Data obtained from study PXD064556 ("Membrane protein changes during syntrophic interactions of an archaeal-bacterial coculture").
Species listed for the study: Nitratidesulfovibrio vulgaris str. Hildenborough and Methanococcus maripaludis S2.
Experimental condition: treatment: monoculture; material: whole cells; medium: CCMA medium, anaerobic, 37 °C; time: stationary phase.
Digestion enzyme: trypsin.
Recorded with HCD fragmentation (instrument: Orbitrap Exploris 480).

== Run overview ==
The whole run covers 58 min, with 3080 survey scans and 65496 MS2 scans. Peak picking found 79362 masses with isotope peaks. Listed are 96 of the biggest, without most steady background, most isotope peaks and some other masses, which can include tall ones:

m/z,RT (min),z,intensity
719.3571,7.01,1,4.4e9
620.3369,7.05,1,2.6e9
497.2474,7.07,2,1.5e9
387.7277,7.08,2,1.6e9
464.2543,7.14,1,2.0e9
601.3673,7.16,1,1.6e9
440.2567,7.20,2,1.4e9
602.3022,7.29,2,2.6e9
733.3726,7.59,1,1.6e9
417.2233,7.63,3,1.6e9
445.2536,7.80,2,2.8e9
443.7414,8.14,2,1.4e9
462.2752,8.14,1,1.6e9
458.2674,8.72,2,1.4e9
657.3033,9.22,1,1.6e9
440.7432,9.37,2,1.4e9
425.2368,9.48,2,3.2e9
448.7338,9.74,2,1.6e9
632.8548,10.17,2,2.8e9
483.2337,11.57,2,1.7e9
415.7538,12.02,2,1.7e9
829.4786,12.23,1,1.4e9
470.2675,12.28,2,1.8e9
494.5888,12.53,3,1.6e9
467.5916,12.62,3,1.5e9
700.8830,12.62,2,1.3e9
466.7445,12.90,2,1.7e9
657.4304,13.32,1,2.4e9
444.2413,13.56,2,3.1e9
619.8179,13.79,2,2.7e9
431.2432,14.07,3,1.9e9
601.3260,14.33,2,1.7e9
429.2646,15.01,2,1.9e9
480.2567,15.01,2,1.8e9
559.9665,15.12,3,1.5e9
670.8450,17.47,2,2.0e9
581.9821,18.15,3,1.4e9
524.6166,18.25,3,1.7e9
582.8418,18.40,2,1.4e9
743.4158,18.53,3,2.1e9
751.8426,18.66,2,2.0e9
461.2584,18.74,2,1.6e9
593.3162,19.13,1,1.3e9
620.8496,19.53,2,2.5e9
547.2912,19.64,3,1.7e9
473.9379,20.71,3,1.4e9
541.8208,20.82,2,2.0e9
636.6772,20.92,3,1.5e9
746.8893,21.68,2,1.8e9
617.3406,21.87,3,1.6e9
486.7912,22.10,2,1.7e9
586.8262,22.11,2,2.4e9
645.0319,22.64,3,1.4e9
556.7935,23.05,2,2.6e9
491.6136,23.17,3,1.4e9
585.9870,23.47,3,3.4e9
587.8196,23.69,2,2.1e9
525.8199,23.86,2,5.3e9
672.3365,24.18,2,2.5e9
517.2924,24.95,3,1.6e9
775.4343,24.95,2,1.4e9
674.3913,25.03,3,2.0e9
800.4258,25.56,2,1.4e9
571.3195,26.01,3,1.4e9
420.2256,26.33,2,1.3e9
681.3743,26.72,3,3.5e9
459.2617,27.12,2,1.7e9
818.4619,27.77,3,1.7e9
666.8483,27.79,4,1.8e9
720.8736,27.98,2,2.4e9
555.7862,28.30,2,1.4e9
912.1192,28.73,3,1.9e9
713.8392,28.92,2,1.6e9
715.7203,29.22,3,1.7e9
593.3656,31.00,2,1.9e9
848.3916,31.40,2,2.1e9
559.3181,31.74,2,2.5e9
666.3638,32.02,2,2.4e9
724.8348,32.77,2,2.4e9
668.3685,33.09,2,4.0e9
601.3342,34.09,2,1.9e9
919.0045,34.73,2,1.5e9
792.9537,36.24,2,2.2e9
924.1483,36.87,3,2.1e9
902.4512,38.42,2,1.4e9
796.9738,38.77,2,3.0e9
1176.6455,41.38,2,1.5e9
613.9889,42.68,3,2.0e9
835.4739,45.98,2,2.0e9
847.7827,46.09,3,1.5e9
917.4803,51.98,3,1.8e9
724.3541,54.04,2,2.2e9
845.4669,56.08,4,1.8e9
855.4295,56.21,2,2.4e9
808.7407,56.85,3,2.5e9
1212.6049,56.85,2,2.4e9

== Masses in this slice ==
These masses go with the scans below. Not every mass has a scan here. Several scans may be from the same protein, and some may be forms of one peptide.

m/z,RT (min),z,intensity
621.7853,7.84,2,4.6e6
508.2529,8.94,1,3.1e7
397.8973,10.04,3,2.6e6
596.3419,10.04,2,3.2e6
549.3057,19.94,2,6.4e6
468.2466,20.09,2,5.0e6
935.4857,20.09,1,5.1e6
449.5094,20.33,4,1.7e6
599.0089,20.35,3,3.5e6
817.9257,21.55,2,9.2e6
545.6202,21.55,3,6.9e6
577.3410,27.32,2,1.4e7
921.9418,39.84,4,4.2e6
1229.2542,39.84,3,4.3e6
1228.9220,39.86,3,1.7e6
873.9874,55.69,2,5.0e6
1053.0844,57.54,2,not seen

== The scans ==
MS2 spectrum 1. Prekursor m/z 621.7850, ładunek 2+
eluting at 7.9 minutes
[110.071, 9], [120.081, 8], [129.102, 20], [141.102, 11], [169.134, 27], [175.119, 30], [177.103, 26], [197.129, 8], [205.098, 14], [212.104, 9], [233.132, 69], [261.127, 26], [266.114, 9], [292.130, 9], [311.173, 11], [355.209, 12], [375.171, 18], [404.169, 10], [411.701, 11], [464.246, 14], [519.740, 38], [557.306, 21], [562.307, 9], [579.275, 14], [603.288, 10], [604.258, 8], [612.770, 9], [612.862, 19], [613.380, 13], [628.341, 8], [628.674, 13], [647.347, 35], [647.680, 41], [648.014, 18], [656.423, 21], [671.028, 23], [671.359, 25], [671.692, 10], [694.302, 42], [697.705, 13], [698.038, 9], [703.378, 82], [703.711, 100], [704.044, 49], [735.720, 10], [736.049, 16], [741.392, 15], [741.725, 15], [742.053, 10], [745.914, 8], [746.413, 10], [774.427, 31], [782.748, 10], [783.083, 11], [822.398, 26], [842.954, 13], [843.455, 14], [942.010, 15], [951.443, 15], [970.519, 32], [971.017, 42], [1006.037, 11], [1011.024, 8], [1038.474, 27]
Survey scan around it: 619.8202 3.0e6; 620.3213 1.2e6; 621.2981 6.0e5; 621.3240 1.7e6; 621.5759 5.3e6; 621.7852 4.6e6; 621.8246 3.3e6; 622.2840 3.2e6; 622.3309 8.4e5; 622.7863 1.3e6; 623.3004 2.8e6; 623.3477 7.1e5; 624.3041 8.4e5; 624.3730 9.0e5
Matched peaks: 175.119 is y1; 464.246 is y4; 579.275 is y5; 694.302 is y6; 822.398 is y7; 411.701 is y7++; 951.443 is y8; 1038.474 is y9; 519.740 is y9++; 205.098 is b2; 292.130 is b3; 177.103 is a2; 120.081 is imm F
First choice: GFSEKDDTTSR (near certain)
From: Radical SAM core domain-containing protein (MMP1192, Q6LY01)

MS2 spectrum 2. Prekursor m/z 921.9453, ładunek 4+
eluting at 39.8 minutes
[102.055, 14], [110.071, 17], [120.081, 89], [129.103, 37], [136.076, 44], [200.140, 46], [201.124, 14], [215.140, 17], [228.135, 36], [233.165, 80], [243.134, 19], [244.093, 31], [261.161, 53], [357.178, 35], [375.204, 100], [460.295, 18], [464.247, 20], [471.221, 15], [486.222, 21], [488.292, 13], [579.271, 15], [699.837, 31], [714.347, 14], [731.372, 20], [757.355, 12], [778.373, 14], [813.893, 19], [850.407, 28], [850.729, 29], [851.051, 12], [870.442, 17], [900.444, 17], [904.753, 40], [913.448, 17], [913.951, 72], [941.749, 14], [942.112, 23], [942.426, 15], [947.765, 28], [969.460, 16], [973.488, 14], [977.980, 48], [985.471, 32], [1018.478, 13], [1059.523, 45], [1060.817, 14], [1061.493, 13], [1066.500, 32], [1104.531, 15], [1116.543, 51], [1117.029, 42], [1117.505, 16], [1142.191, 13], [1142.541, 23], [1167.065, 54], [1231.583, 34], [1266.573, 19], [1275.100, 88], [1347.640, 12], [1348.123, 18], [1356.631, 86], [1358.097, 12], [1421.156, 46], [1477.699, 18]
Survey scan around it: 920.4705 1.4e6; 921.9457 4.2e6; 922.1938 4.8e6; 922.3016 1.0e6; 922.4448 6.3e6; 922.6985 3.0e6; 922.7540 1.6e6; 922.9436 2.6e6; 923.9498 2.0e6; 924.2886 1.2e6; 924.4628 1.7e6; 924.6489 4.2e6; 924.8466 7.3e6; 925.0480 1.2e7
Matched peaks: 464.247 is y4; 579.271 is y5; 699.837 is y12++; 757.355 is y13++; 813.893 is y14++; 870.442 is y15++; 913.951 is y16++; 977.980 is y17++; 1059.523 is y18++; 1116.543 is y19++; 1167.065 is y20++; 778.373 is y20+++; 1231.583 is y21++; 1275.100 is y22++; 850.407 is y22+++; 1356.631 is y23++; 904.753 is y23+++; 1421.156 is y24++; 947.765 is y24+++; 1477.699 is y25++; 985.471 is y25+++; 1066.500 is y27+++; 1142.191 is y29+++; 261.161 is b2; 375.204 is b3; 488.292 is b4; 731.372 is b6; 973.488 is b8; 969.460 is y17-NH3++; 1266.573 is y22-NH3++; 1347.640 is y23-H2O++; 1348.123 is y23-NH3++; 714.347 is b6-NH3; 233.165 is a2; 460.295 is a4; 200.140 is internal LN-CO; 201.124 is internal SL; 215.140 is internal EL-CO; 228.135 is internal LN; 243.134 is internal EL; 244.093 is internal NE; 357.178 is internal INE; 471.221 is internal NINE; 486.222 is internal NELE; 102.055 is imm E; 120.081 is imm F; 136.076 is imm Y
First choice: FLNINELEYSETNYQSLIDRGFSEKDDTTSR (near certain)
From: Radical SAM core domain-containing protein (MMP1192, Q6LY01)

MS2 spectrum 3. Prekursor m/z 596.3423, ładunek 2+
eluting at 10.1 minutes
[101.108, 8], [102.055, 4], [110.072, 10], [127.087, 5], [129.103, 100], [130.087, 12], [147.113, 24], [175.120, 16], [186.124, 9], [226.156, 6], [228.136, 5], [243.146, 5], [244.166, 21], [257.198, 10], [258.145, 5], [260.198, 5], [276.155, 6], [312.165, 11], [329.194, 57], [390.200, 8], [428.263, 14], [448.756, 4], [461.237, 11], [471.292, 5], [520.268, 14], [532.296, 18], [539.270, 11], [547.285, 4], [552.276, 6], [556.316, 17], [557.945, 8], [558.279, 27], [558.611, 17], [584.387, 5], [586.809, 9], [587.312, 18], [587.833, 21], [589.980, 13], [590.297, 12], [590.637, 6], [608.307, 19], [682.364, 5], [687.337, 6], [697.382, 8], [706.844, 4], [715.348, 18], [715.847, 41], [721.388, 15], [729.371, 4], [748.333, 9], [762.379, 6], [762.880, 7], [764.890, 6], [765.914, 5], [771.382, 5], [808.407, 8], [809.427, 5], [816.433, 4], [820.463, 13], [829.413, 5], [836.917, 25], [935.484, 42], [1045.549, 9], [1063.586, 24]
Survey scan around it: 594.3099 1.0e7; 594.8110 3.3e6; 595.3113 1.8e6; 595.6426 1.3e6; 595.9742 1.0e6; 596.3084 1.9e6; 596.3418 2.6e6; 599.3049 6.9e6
Matched peaks: 147.113 is y1; 276.155 is y2; 390.200 is y3; 461.237 is y4; 608.307 is y5; 721.388 is y6; 820.463 is y7; 935.484 is y8; 1063.586 is y9; 532.296 is y9++; 257.198 is b2; 471.292 is b4; 584.387 is b5; 129.103 is y1-H2O; 130.087 is y1-NH3; 258.145 is y2-H2O; 590.297 is y5-H2O; 101.108 is a1; 587.833 is precursor-NH3++; 102.055 is imm E
First choice: KKDVIFANEK (near certain)
From: Radical SAM core domain-containing protein (MMP1192, Q6LY01)

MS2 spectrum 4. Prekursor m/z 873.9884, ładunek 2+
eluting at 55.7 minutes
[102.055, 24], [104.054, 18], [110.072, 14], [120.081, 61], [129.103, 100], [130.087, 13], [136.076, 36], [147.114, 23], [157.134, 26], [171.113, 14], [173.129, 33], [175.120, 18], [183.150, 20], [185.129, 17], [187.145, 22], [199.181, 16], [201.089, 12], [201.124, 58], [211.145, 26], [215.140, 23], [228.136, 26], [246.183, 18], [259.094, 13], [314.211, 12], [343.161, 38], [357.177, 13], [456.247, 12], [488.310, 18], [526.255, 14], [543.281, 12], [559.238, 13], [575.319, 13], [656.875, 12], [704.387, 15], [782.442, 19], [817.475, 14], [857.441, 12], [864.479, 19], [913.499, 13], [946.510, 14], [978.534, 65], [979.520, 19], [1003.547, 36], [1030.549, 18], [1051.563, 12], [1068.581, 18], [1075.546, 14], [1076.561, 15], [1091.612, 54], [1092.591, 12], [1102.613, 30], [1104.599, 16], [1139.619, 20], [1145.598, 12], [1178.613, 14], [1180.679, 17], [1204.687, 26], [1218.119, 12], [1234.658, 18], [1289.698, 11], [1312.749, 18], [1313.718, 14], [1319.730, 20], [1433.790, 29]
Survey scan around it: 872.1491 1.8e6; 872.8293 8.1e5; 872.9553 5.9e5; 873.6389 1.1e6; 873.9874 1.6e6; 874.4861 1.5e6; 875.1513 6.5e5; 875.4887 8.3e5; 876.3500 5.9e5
Matched peaks: 147.114 is y1; 246.183 is y2; 488.310 is y4; 864.479 is y7; 978.534 is y8; 1091.612 is y9; 1204.687 is y10; 1319.730 is y11; 1433.790 is y12; 201.124 is b2; 314.211 is b3; 543.281 is b5; 129.103 is y1-H2O; 130.087 is y1-NH3; 526.255 is b5-NH3; 979.520 is b9-H2O; 173.129 is a2; 343.161 is internal LND; 456.247 is internal LLND; 102.055 is imm E; 136.076 is imm Y
First choice: SLLNDLINNYVEIVK (near certain)
From: 2-amino-5-formylamino-6-ribosylaminopyrimidin-4(3H)-one 5'-monophosphate deformylase (arfB, Q6LWK4)

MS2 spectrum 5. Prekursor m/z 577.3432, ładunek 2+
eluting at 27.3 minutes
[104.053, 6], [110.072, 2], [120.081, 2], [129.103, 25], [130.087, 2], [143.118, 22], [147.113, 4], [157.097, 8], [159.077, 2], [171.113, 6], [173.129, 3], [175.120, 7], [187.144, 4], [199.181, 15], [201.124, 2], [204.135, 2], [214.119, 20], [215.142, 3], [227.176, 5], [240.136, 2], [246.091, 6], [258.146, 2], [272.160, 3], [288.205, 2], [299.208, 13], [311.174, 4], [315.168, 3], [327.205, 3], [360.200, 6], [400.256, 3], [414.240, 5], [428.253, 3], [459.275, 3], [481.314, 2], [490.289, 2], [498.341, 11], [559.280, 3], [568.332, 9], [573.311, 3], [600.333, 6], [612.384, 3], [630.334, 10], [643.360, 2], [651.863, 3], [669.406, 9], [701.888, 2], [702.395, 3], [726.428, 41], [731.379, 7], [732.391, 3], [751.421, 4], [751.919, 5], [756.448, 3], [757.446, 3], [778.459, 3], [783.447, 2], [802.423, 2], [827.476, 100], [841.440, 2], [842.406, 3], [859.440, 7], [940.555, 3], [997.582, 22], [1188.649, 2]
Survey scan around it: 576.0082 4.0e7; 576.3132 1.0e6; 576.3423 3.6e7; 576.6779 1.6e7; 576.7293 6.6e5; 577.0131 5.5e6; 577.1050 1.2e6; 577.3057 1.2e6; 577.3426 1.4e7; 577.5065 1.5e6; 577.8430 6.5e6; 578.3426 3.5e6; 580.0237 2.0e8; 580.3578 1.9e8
Matched peaks: 175.120 is y1; 288.205 is y2; 498.341 is y4; 612.384 is y5; 669.406 is y6; 726.428 is y7; 827.476 is y8; 414.240 is y8++; 940.555 is y9; 997.582 is y10; 157.097 is b2; 214.119 is b3; 327.205 is b4; 428.253 is b5; 481.314 is y4-NH3; 490.289 is y10-H2O++; 129.103 is a2; 299.208 is a4; 400.256 is a5; 568.332 is precursor-H2O++; 143.118 is internal GI-CO; 159.077 is internal TG; 171.113 is internal GI; 187.144 is internal IT-CO; 199.181 is internal LL-CO; 215.142 is internal IT; 227.176 is internal LL; 272.160 is internal GIT
First choice: GVGITGGNPLLR (near certain)
From: Radical SAM core domain-containing protein (MMP1192, Q6LY01)
Probable second peptide in the scan: MNIKVGILGATGNVGQR/3 at m/z 576.66, with 246.091 is b2; 360.200 is y3; 573.311 is y5; 630.334 is y6; 643.360 is b6; 731.379 is y7; 756.448 is b7; 802.423 is y8; 859.440 is y9

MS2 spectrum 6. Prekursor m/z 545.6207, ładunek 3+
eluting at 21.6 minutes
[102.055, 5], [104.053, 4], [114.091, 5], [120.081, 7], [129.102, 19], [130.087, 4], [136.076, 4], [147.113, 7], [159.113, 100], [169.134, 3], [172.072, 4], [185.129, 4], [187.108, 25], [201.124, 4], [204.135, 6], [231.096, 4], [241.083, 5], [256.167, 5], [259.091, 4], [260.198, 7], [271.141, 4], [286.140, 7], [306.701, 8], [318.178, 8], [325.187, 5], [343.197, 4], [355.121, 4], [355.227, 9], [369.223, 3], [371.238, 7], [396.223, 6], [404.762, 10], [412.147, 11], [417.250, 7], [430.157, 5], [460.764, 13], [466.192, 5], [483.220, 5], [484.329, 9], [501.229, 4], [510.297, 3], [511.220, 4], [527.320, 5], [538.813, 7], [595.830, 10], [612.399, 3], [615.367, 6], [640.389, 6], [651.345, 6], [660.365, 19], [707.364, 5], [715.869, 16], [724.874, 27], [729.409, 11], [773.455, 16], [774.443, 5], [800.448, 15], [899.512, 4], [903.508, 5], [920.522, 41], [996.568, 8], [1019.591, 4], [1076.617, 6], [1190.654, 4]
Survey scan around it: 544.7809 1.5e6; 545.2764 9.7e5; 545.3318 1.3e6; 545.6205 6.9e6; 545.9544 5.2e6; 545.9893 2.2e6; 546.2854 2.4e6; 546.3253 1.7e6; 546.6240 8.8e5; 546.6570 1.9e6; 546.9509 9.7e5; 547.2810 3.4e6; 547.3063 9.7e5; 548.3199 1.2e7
Matched peaks: 147.113 is y1; 204.135 is y2; 318.178 is y3; 417.250 is y4; 660.365 is y6; 773.455 is y7; 920.522 is y8; 460.764 is y8++; 1019.591 is y9; 510.297 is y9++; 1076.617 is y10; 538.813 is y10++; 1190.654 is y11; 595.830 is y11++; 724.874 is y13++; 187.108 is b2; 129.102 is y1-H2O; 130.087 is y1-NH3; 651.345 is y12-H2O++; 715.869 is y13-H2O++; 159.113 is a2; 172.072 is internal NG; 231.096 is internal EE-CO; 241.083 is internal EE-H2O; 259.091 is internal EE; 271.141 is internal NGV; 343.197 is internal DKV; 430.157 is internal EENG; 102.055 is imm E; 120.081 is imm F
First choice: SVEENGVFLDKVNGK (near certain)
From: 2-amino-5-formylamino-6-ribosylaminopyrimidin-4(3H)-one 5'-monophosphate deformylase (arfB, Q6LWK4)
Probable second peptide in the scan: RKQNLPVANMIVPR/3 at m/z 545.99, with 371.238 is y3; 615.367 is y5; 640.389 is b5; 729.409 is y6; 800.448 is y7; 899.512 is y8; 996.568 is y9

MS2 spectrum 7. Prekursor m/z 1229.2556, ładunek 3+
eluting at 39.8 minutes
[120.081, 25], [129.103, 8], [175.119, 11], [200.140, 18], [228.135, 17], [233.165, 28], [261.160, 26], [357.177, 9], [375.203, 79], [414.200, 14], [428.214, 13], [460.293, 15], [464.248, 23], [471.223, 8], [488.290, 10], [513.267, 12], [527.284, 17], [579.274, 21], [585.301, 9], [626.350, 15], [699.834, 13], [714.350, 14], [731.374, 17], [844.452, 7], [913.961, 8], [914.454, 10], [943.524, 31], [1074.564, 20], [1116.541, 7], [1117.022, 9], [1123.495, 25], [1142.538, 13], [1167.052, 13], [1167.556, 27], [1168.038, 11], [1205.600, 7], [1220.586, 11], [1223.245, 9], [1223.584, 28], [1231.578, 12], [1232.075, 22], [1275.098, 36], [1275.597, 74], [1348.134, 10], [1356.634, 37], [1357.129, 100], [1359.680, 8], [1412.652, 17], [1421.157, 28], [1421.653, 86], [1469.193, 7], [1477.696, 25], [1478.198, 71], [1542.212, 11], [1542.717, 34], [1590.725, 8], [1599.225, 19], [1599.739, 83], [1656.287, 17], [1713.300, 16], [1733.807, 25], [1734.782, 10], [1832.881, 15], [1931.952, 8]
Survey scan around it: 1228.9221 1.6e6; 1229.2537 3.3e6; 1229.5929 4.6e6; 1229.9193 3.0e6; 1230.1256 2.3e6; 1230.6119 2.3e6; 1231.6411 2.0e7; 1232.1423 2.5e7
Matched peaks: 175.119 is y1; 464.248 is y4; 579.274 is y5; 699.834 is y12++; 913.961 is y16++; 1116.541 is y19++; 1167.052 is y20++; 1231.578 is y21++; 1275.098 is y22++; 1356.634 is y23++; 1421.157 is y24++; 1477.696 is y25++; 1542.212 is y26++; 1599.225 is y27++; 261.160 is b2; 375.203 is b3; 488.290 is b4; 731.374 is b6; 844.452 is b7; 1223.584 is b10; 1348.134 is y23-NH3++; 1412.652 is y24-NH3++; 1469.193 is y25-NH3++; 1590.725 is y27-NH3++; 585.301 is b5-NH3; 714.350 is b6-NH3; 1205.600 is b10-H2O; 233.165 is a2; 460.293 is a4; 1223.245 is precursor-NH3+++; 357.177 is internal INE; 471.223 is internal NINE; 120.081 is imm F; 1167.556 is y20++ M+1; 1232.075 is y21++ M+1; 1275.597 is y22++ M+1; 1357.129 is y23++ M+1; 1421.653 is y24++ M+1; 1478.198 is y25++ M+1; 1542.717 is y26++ M+1; 1599.739 is y27++ M+1
First choice: FLNINELEYSETNYQSLIDRGFSEKDDTTSR with an M+1 precursor (very likely); else FLNINELEYSETNYQALIDRGYSEKDDTTSR with an M+1 precursor (long shot)
The evidence is split between these peptides.
From: Radical SAM core domain-containing protein (MMP1192, Q6LY01)

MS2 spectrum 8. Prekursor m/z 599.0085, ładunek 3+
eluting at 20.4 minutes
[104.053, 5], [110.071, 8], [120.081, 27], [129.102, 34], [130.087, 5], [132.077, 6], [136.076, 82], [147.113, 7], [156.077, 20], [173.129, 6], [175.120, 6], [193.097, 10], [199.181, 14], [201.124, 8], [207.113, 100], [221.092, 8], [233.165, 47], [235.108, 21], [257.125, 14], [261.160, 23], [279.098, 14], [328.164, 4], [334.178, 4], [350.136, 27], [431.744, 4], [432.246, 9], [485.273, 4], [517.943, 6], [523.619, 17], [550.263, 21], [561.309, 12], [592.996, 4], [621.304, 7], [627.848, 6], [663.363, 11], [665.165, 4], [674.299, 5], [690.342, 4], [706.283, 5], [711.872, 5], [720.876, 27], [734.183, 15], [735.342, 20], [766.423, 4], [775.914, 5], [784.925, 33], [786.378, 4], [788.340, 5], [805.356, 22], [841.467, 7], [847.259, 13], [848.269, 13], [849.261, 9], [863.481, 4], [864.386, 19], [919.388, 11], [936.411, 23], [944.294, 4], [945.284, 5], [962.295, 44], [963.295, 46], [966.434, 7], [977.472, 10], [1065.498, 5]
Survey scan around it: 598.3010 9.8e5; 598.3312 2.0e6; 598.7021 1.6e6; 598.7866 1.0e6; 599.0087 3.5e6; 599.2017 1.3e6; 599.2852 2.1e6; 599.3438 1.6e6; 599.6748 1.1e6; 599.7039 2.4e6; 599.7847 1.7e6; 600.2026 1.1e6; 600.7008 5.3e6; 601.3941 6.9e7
Matched peaks: 147.113 is y1; 485.273 is y8++; 627.848 is y11++; 663.363 is y12++; 720.876 is y13++; 784.925 is y14++; 523.619 is y14+++; 841.467 is y15++; 129.102 is y1-H2O; 130.087 is y1-NH3; 711.872 is y13-H2O++; 775.914 is y14-H2O++; 199.181 is a2; 110.071 is imm H
First choice: LLKDAGLDEIRLHSSK (very likely)
From: Radical SAM core domain-containing protein (MMP1192, Q6LY01)
Probable second peptide in the scan: GYLENAPYDR/2 at m/z 599.29, with 175.120 is y1; 221.092 is b2; 334.178 is b3; 550.263 is y4; 621.304 is y5; 735.342 is y6; 864.386 is y7; 977.472 is y8

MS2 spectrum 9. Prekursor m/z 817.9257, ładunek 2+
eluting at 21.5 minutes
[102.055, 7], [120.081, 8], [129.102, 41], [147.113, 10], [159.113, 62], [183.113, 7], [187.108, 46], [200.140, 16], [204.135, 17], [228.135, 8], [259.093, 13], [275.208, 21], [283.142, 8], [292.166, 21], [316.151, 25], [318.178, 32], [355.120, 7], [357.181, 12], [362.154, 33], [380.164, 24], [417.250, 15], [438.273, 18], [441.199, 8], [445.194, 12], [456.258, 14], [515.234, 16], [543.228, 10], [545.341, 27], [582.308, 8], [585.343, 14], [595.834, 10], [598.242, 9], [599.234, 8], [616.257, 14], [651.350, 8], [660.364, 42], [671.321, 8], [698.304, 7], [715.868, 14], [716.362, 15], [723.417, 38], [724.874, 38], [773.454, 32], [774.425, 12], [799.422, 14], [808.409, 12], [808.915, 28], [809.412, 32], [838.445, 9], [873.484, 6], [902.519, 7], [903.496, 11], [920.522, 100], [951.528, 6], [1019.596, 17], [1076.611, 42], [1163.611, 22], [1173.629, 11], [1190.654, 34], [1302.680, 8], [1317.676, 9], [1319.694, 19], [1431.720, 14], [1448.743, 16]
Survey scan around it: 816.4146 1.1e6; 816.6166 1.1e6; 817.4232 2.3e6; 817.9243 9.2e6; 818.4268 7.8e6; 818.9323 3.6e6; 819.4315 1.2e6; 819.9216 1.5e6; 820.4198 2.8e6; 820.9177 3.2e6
Same neutral mass as scan 6, at another charge and at about the same time. Shared peaks include that scan's y6, y7, y8, y9, y10, y11, y11++ and y13++.
Matched peaks: 147.113 is y1; 204.135 is y2; 318.178 is y3; 417.250 is y4; 545.341 is y5; 660.364 is y6; 773.454 is y7; 920.522 is y8; 1019.596 is y9; 1076.611 is y10; 1190.654 is y11; 595.834 is y11++; 1319.694 is y12; 1448.743 is y13; 724.874 is y13++; 187.108 is b2; 316.151 is b3; 445.194 is b4; 616.257 is b6; 1317.676 is b12; 1431.720 is b13; 716.362 is b13++; 129.102 is y1-H2O; 902.519 is y8-H2O; 903.496 is y8-NH3; 1173.629 is y11-NH3; 1302.680 is y12-NH3; 651.350 is y12-H2O++; 715.868 is y13-H2O++; 599.234 is b6-NH3; 698.304 is b7-NH3; 159.113 is a2; 808.915 is precursor-H2O++; 809.412 is precursor-NH3++; 259.093 is internal EE; 102.055 is imm E; 120.081 is imm F
First choice: SVEENGVFLDKVNGK (near certain)
From: 2-amino-5-formylamino-6-ribosylaminopyrimidin-4(3H)-one 5'-monophosphate deformylase (arfB, Q6LWK4)

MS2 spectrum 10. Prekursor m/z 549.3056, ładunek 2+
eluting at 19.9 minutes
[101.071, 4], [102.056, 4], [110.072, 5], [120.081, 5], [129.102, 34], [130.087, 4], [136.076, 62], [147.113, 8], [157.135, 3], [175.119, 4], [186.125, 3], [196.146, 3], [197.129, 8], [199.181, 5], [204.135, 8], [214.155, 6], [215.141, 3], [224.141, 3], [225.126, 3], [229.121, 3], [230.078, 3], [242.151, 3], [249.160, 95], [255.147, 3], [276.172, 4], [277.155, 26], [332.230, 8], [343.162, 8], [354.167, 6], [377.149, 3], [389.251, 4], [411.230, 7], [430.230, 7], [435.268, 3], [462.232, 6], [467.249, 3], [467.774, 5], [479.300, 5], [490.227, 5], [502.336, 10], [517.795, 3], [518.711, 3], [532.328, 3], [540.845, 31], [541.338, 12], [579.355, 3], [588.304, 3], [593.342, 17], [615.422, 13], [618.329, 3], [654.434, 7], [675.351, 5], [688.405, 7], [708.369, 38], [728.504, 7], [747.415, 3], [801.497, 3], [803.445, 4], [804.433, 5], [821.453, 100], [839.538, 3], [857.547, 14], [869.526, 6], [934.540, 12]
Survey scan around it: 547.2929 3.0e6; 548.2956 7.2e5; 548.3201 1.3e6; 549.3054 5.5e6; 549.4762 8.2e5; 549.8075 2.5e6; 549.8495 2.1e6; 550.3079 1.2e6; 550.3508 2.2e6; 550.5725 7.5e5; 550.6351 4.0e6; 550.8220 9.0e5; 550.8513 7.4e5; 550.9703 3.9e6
Matched peaks: 147.113 is y1; 204.135 is y2; 332.230 is y3; 479.300 is y4; 593.342 is y5; 708.369 is y6; 821.453 is y7; 411.230 is y7++; 934.540 is y8; 467.774 is y8++; 277.155 is b2; 129.102 is y1-H2O; 130.087 is y1-NH3; 186.125 is y2-H2O; 803.445 is y7-H2O; 804.433 is y7-NH3; 467.249 is b8-H2O++; 249.160 is a2; 229.121 is internal ID; 230.078 is internal DN; 276.172 is internal FK; 343.162 is internal IDN; 377.149 is internal DNF; 490.227 is internal IDNF; 120.081 is imm F; 136.076 is imm Y
First choice: YIIDNFKGK (near certain)
From: Radical SAM core domain-containing protein (MMP1192, Q6LY01)
Probable second peptide in the scan: QLEIILNKK/2 at m/z 549.85, with 242.151 is b2; 389.251 is y3; 502.336 is y4; 615.422 is y5; 728.504 is y6; 857.547 is y7

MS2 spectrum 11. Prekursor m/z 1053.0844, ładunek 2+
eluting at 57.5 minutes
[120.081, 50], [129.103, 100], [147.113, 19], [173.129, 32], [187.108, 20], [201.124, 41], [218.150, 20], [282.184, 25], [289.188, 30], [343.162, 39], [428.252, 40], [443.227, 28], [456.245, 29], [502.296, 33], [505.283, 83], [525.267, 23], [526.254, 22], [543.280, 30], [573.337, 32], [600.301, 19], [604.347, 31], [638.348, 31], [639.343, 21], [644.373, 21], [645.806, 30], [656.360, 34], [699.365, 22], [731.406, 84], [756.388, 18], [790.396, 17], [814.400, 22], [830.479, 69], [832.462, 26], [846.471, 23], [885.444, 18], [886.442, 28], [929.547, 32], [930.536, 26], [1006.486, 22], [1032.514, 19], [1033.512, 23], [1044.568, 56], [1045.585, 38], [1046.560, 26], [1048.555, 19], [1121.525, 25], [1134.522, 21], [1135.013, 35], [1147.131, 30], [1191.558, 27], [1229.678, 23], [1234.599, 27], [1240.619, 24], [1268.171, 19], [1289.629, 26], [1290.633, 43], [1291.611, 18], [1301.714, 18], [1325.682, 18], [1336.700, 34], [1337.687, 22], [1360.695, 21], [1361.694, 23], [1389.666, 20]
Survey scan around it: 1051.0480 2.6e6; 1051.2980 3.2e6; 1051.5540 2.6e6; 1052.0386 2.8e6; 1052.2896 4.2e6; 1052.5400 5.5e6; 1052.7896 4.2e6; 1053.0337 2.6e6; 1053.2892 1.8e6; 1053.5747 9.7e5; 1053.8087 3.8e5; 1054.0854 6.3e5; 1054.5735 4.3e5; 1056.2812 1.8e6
Against scan 4, this peptide measures about 358.19 Da heavier. The peaks in common include that scan's b2 and b5. Moved by the same mass: scan 4's y8 to 1336.700 (y11 here).
Matched peaks: 505.283 is y4; 604.347 is y5; 846.471 is y7; 1336.700 is y11; 201.124 is b2; 428.252 is b4; 543.280 is b5; 656.360 is b6; 525.267 is b5-H2O; 526.254 is b5-NH3; 638.348 is b6-H2O; 639.343 is b6-NH3; 173.129 is a2; 1044.568 is precursor-NH3++; 343.162 is internal LND; 456.245 is internal LLND
First choice: SLLNDLINNYVEIVKNMI (very likely)
From: 2-amino-5-formylamino-6-ribosylaminopyrimidin-4(3H)-one 5'-monophosphate deformylase (arfB, Q6LWK4)

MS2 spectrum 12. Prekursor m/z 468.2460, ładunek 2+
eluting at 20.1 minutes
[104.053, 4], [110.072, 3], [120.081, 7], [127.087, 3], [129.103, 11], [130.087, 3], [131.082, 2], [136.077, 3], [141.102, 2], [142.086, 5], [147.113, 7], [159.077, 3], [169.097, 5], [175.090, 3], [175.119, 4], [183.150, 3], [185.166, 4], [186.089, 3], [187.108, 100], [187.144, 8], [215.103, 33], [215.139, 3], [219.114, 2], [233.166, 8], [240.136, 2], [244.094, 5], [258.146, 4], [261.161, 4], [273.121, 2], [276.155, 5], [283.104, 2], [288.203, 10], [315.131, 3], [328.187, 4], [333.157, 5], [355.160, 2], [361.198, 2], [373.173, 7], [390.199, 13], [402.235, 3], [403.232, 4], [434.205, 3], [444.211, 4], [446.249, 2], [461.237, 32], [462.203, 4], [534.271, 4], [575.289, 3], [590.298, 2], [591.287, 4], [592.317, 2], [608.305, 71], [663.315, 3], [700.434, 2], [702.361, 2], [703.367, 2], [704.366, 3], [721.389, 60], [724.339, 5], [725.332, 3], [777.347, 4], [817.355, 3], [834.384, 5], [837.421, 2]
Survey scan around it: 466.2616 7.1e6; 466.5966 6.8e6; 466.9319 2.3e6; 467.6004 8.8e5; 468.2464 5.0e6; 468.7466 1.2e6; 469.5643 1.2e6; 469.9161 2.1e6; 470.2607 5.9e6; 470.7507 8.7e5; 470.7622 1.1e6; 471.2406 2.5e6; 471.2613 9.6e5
Compared with scan 3, the neutral mass is about 256.19 Da lighter. Shared peaks include scan 3's y1, y2, y3, y4, y5 and y6. Moved by the same mass: that scan's b4 to 215.103 (b2 here), b5 to 328.187 (b3 here).
Matched peaks: 147.113 is y1; 276.155 is y2; 390.199 is y3; 461.237 is y4; 608.305 is y5; 721.389 is y6; 361.198 is y6++; 215.103 is b2; 328.187 is b3; 129.103 is y1-H2O; 130.087 is y1-NH3; 258.146 is y2-H2O; 373.173 is y3-NH3; 444.211 is y4-NH3; 590.298 is y5-H2O; 704.366 is y6-NH3; 187.108 is a2; 186.089 is internal AN; 219.114 is internal FA; 233.166 is internal IF-CO; 244.094 is internal NE; 261.161 is internal IF; 315.131 is internal ANE; 333.157 is internal FAN; 462.203 is internal FANE; 120.081 is imm F
First choice: DVIFANEK (near certain)
From: Radical SAM core domain-containing protein (MMP1192, Q6LY01)

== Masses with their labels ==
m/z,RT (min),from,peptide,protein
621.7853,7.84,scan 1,GFSEKDDTTSR,Radical SAM core domain-containing protein (Q6LY01)
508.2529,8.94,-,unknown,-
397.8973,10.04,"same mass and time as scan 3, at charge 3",KKDVIFANEK,Radical SAM core domain-containing protein (Q6LY01)
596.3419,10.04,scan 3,KKDVIFANEK,Radical SAM core domain-containing protein (Q6LY01)
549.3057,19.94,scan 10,YIIDNFKGK,Radical SAM core domain-containing protein (Q6LY01)
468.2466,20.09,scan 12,DVIFANEK,Radical SAM core domain-containing protein (Q6LY01)
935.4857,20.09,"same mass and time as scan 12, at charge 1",DVIFANEK,Radical SAM core domain-containing protein (Q6LY01)
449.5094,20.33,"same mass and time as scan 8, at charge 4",LLKDAGLDEIRLHSSK,Radical SAM core domain-containing protein (Q6LY01)
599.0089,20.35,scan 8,LLKDAGLDEIRLHSSK,Radical SAM core domain-containing protein (Q6LY01)
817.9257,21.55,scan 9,SVEENGVFLDKVNGK,arfB
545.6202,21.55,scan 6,SVEENGVFLDKVNGK,arfB
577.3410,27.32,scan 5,GVGITGGNPLLR,Radical SAM core domain-containing protein (Q6LY01)
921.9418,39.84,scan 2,FLNINELEYSETNYQSLIDRGFSEKDDTTSR,Radical SAM core domain-containing protein (Q6LY01)
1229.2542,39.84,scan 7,FLNINELEYSETNYQSLIDRGFSEKDDTTSR with an M+1 precursor,Radical SAM core domain-containing protein (Q6LY01)
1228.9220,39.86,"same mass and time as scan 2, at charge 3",FLNINELEYSETNYQSLIDRGFSEKDDTTSR,Radical SAM core domain-containing protein (Q6LY01)
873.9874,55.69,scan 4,SLLNDLINNYVEIVK,arfB
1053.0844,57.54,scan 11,SLLNDLINNYVEIVKNMI,arfB

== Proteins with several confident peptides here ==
- Scans 1, 2, 3, 5, 7, 8, 10 and 12: 7 peptides of Radical SAM core domain-containing protein (MMP1192, Q6LY01). These scans cover residues 47-56, 75-86, 123-138, 193-223 and 233-241 of its 371 residues.
- Scans 4, 6, 9 and 11: 3 peptides of 2-amino-5-formylamino-6-ribosylaminopyrimidin-4(3H)-one 5'-monophosphate deformylase (arfB, Q6LWK4). These scans cover residues 189-221 of its 221 residues.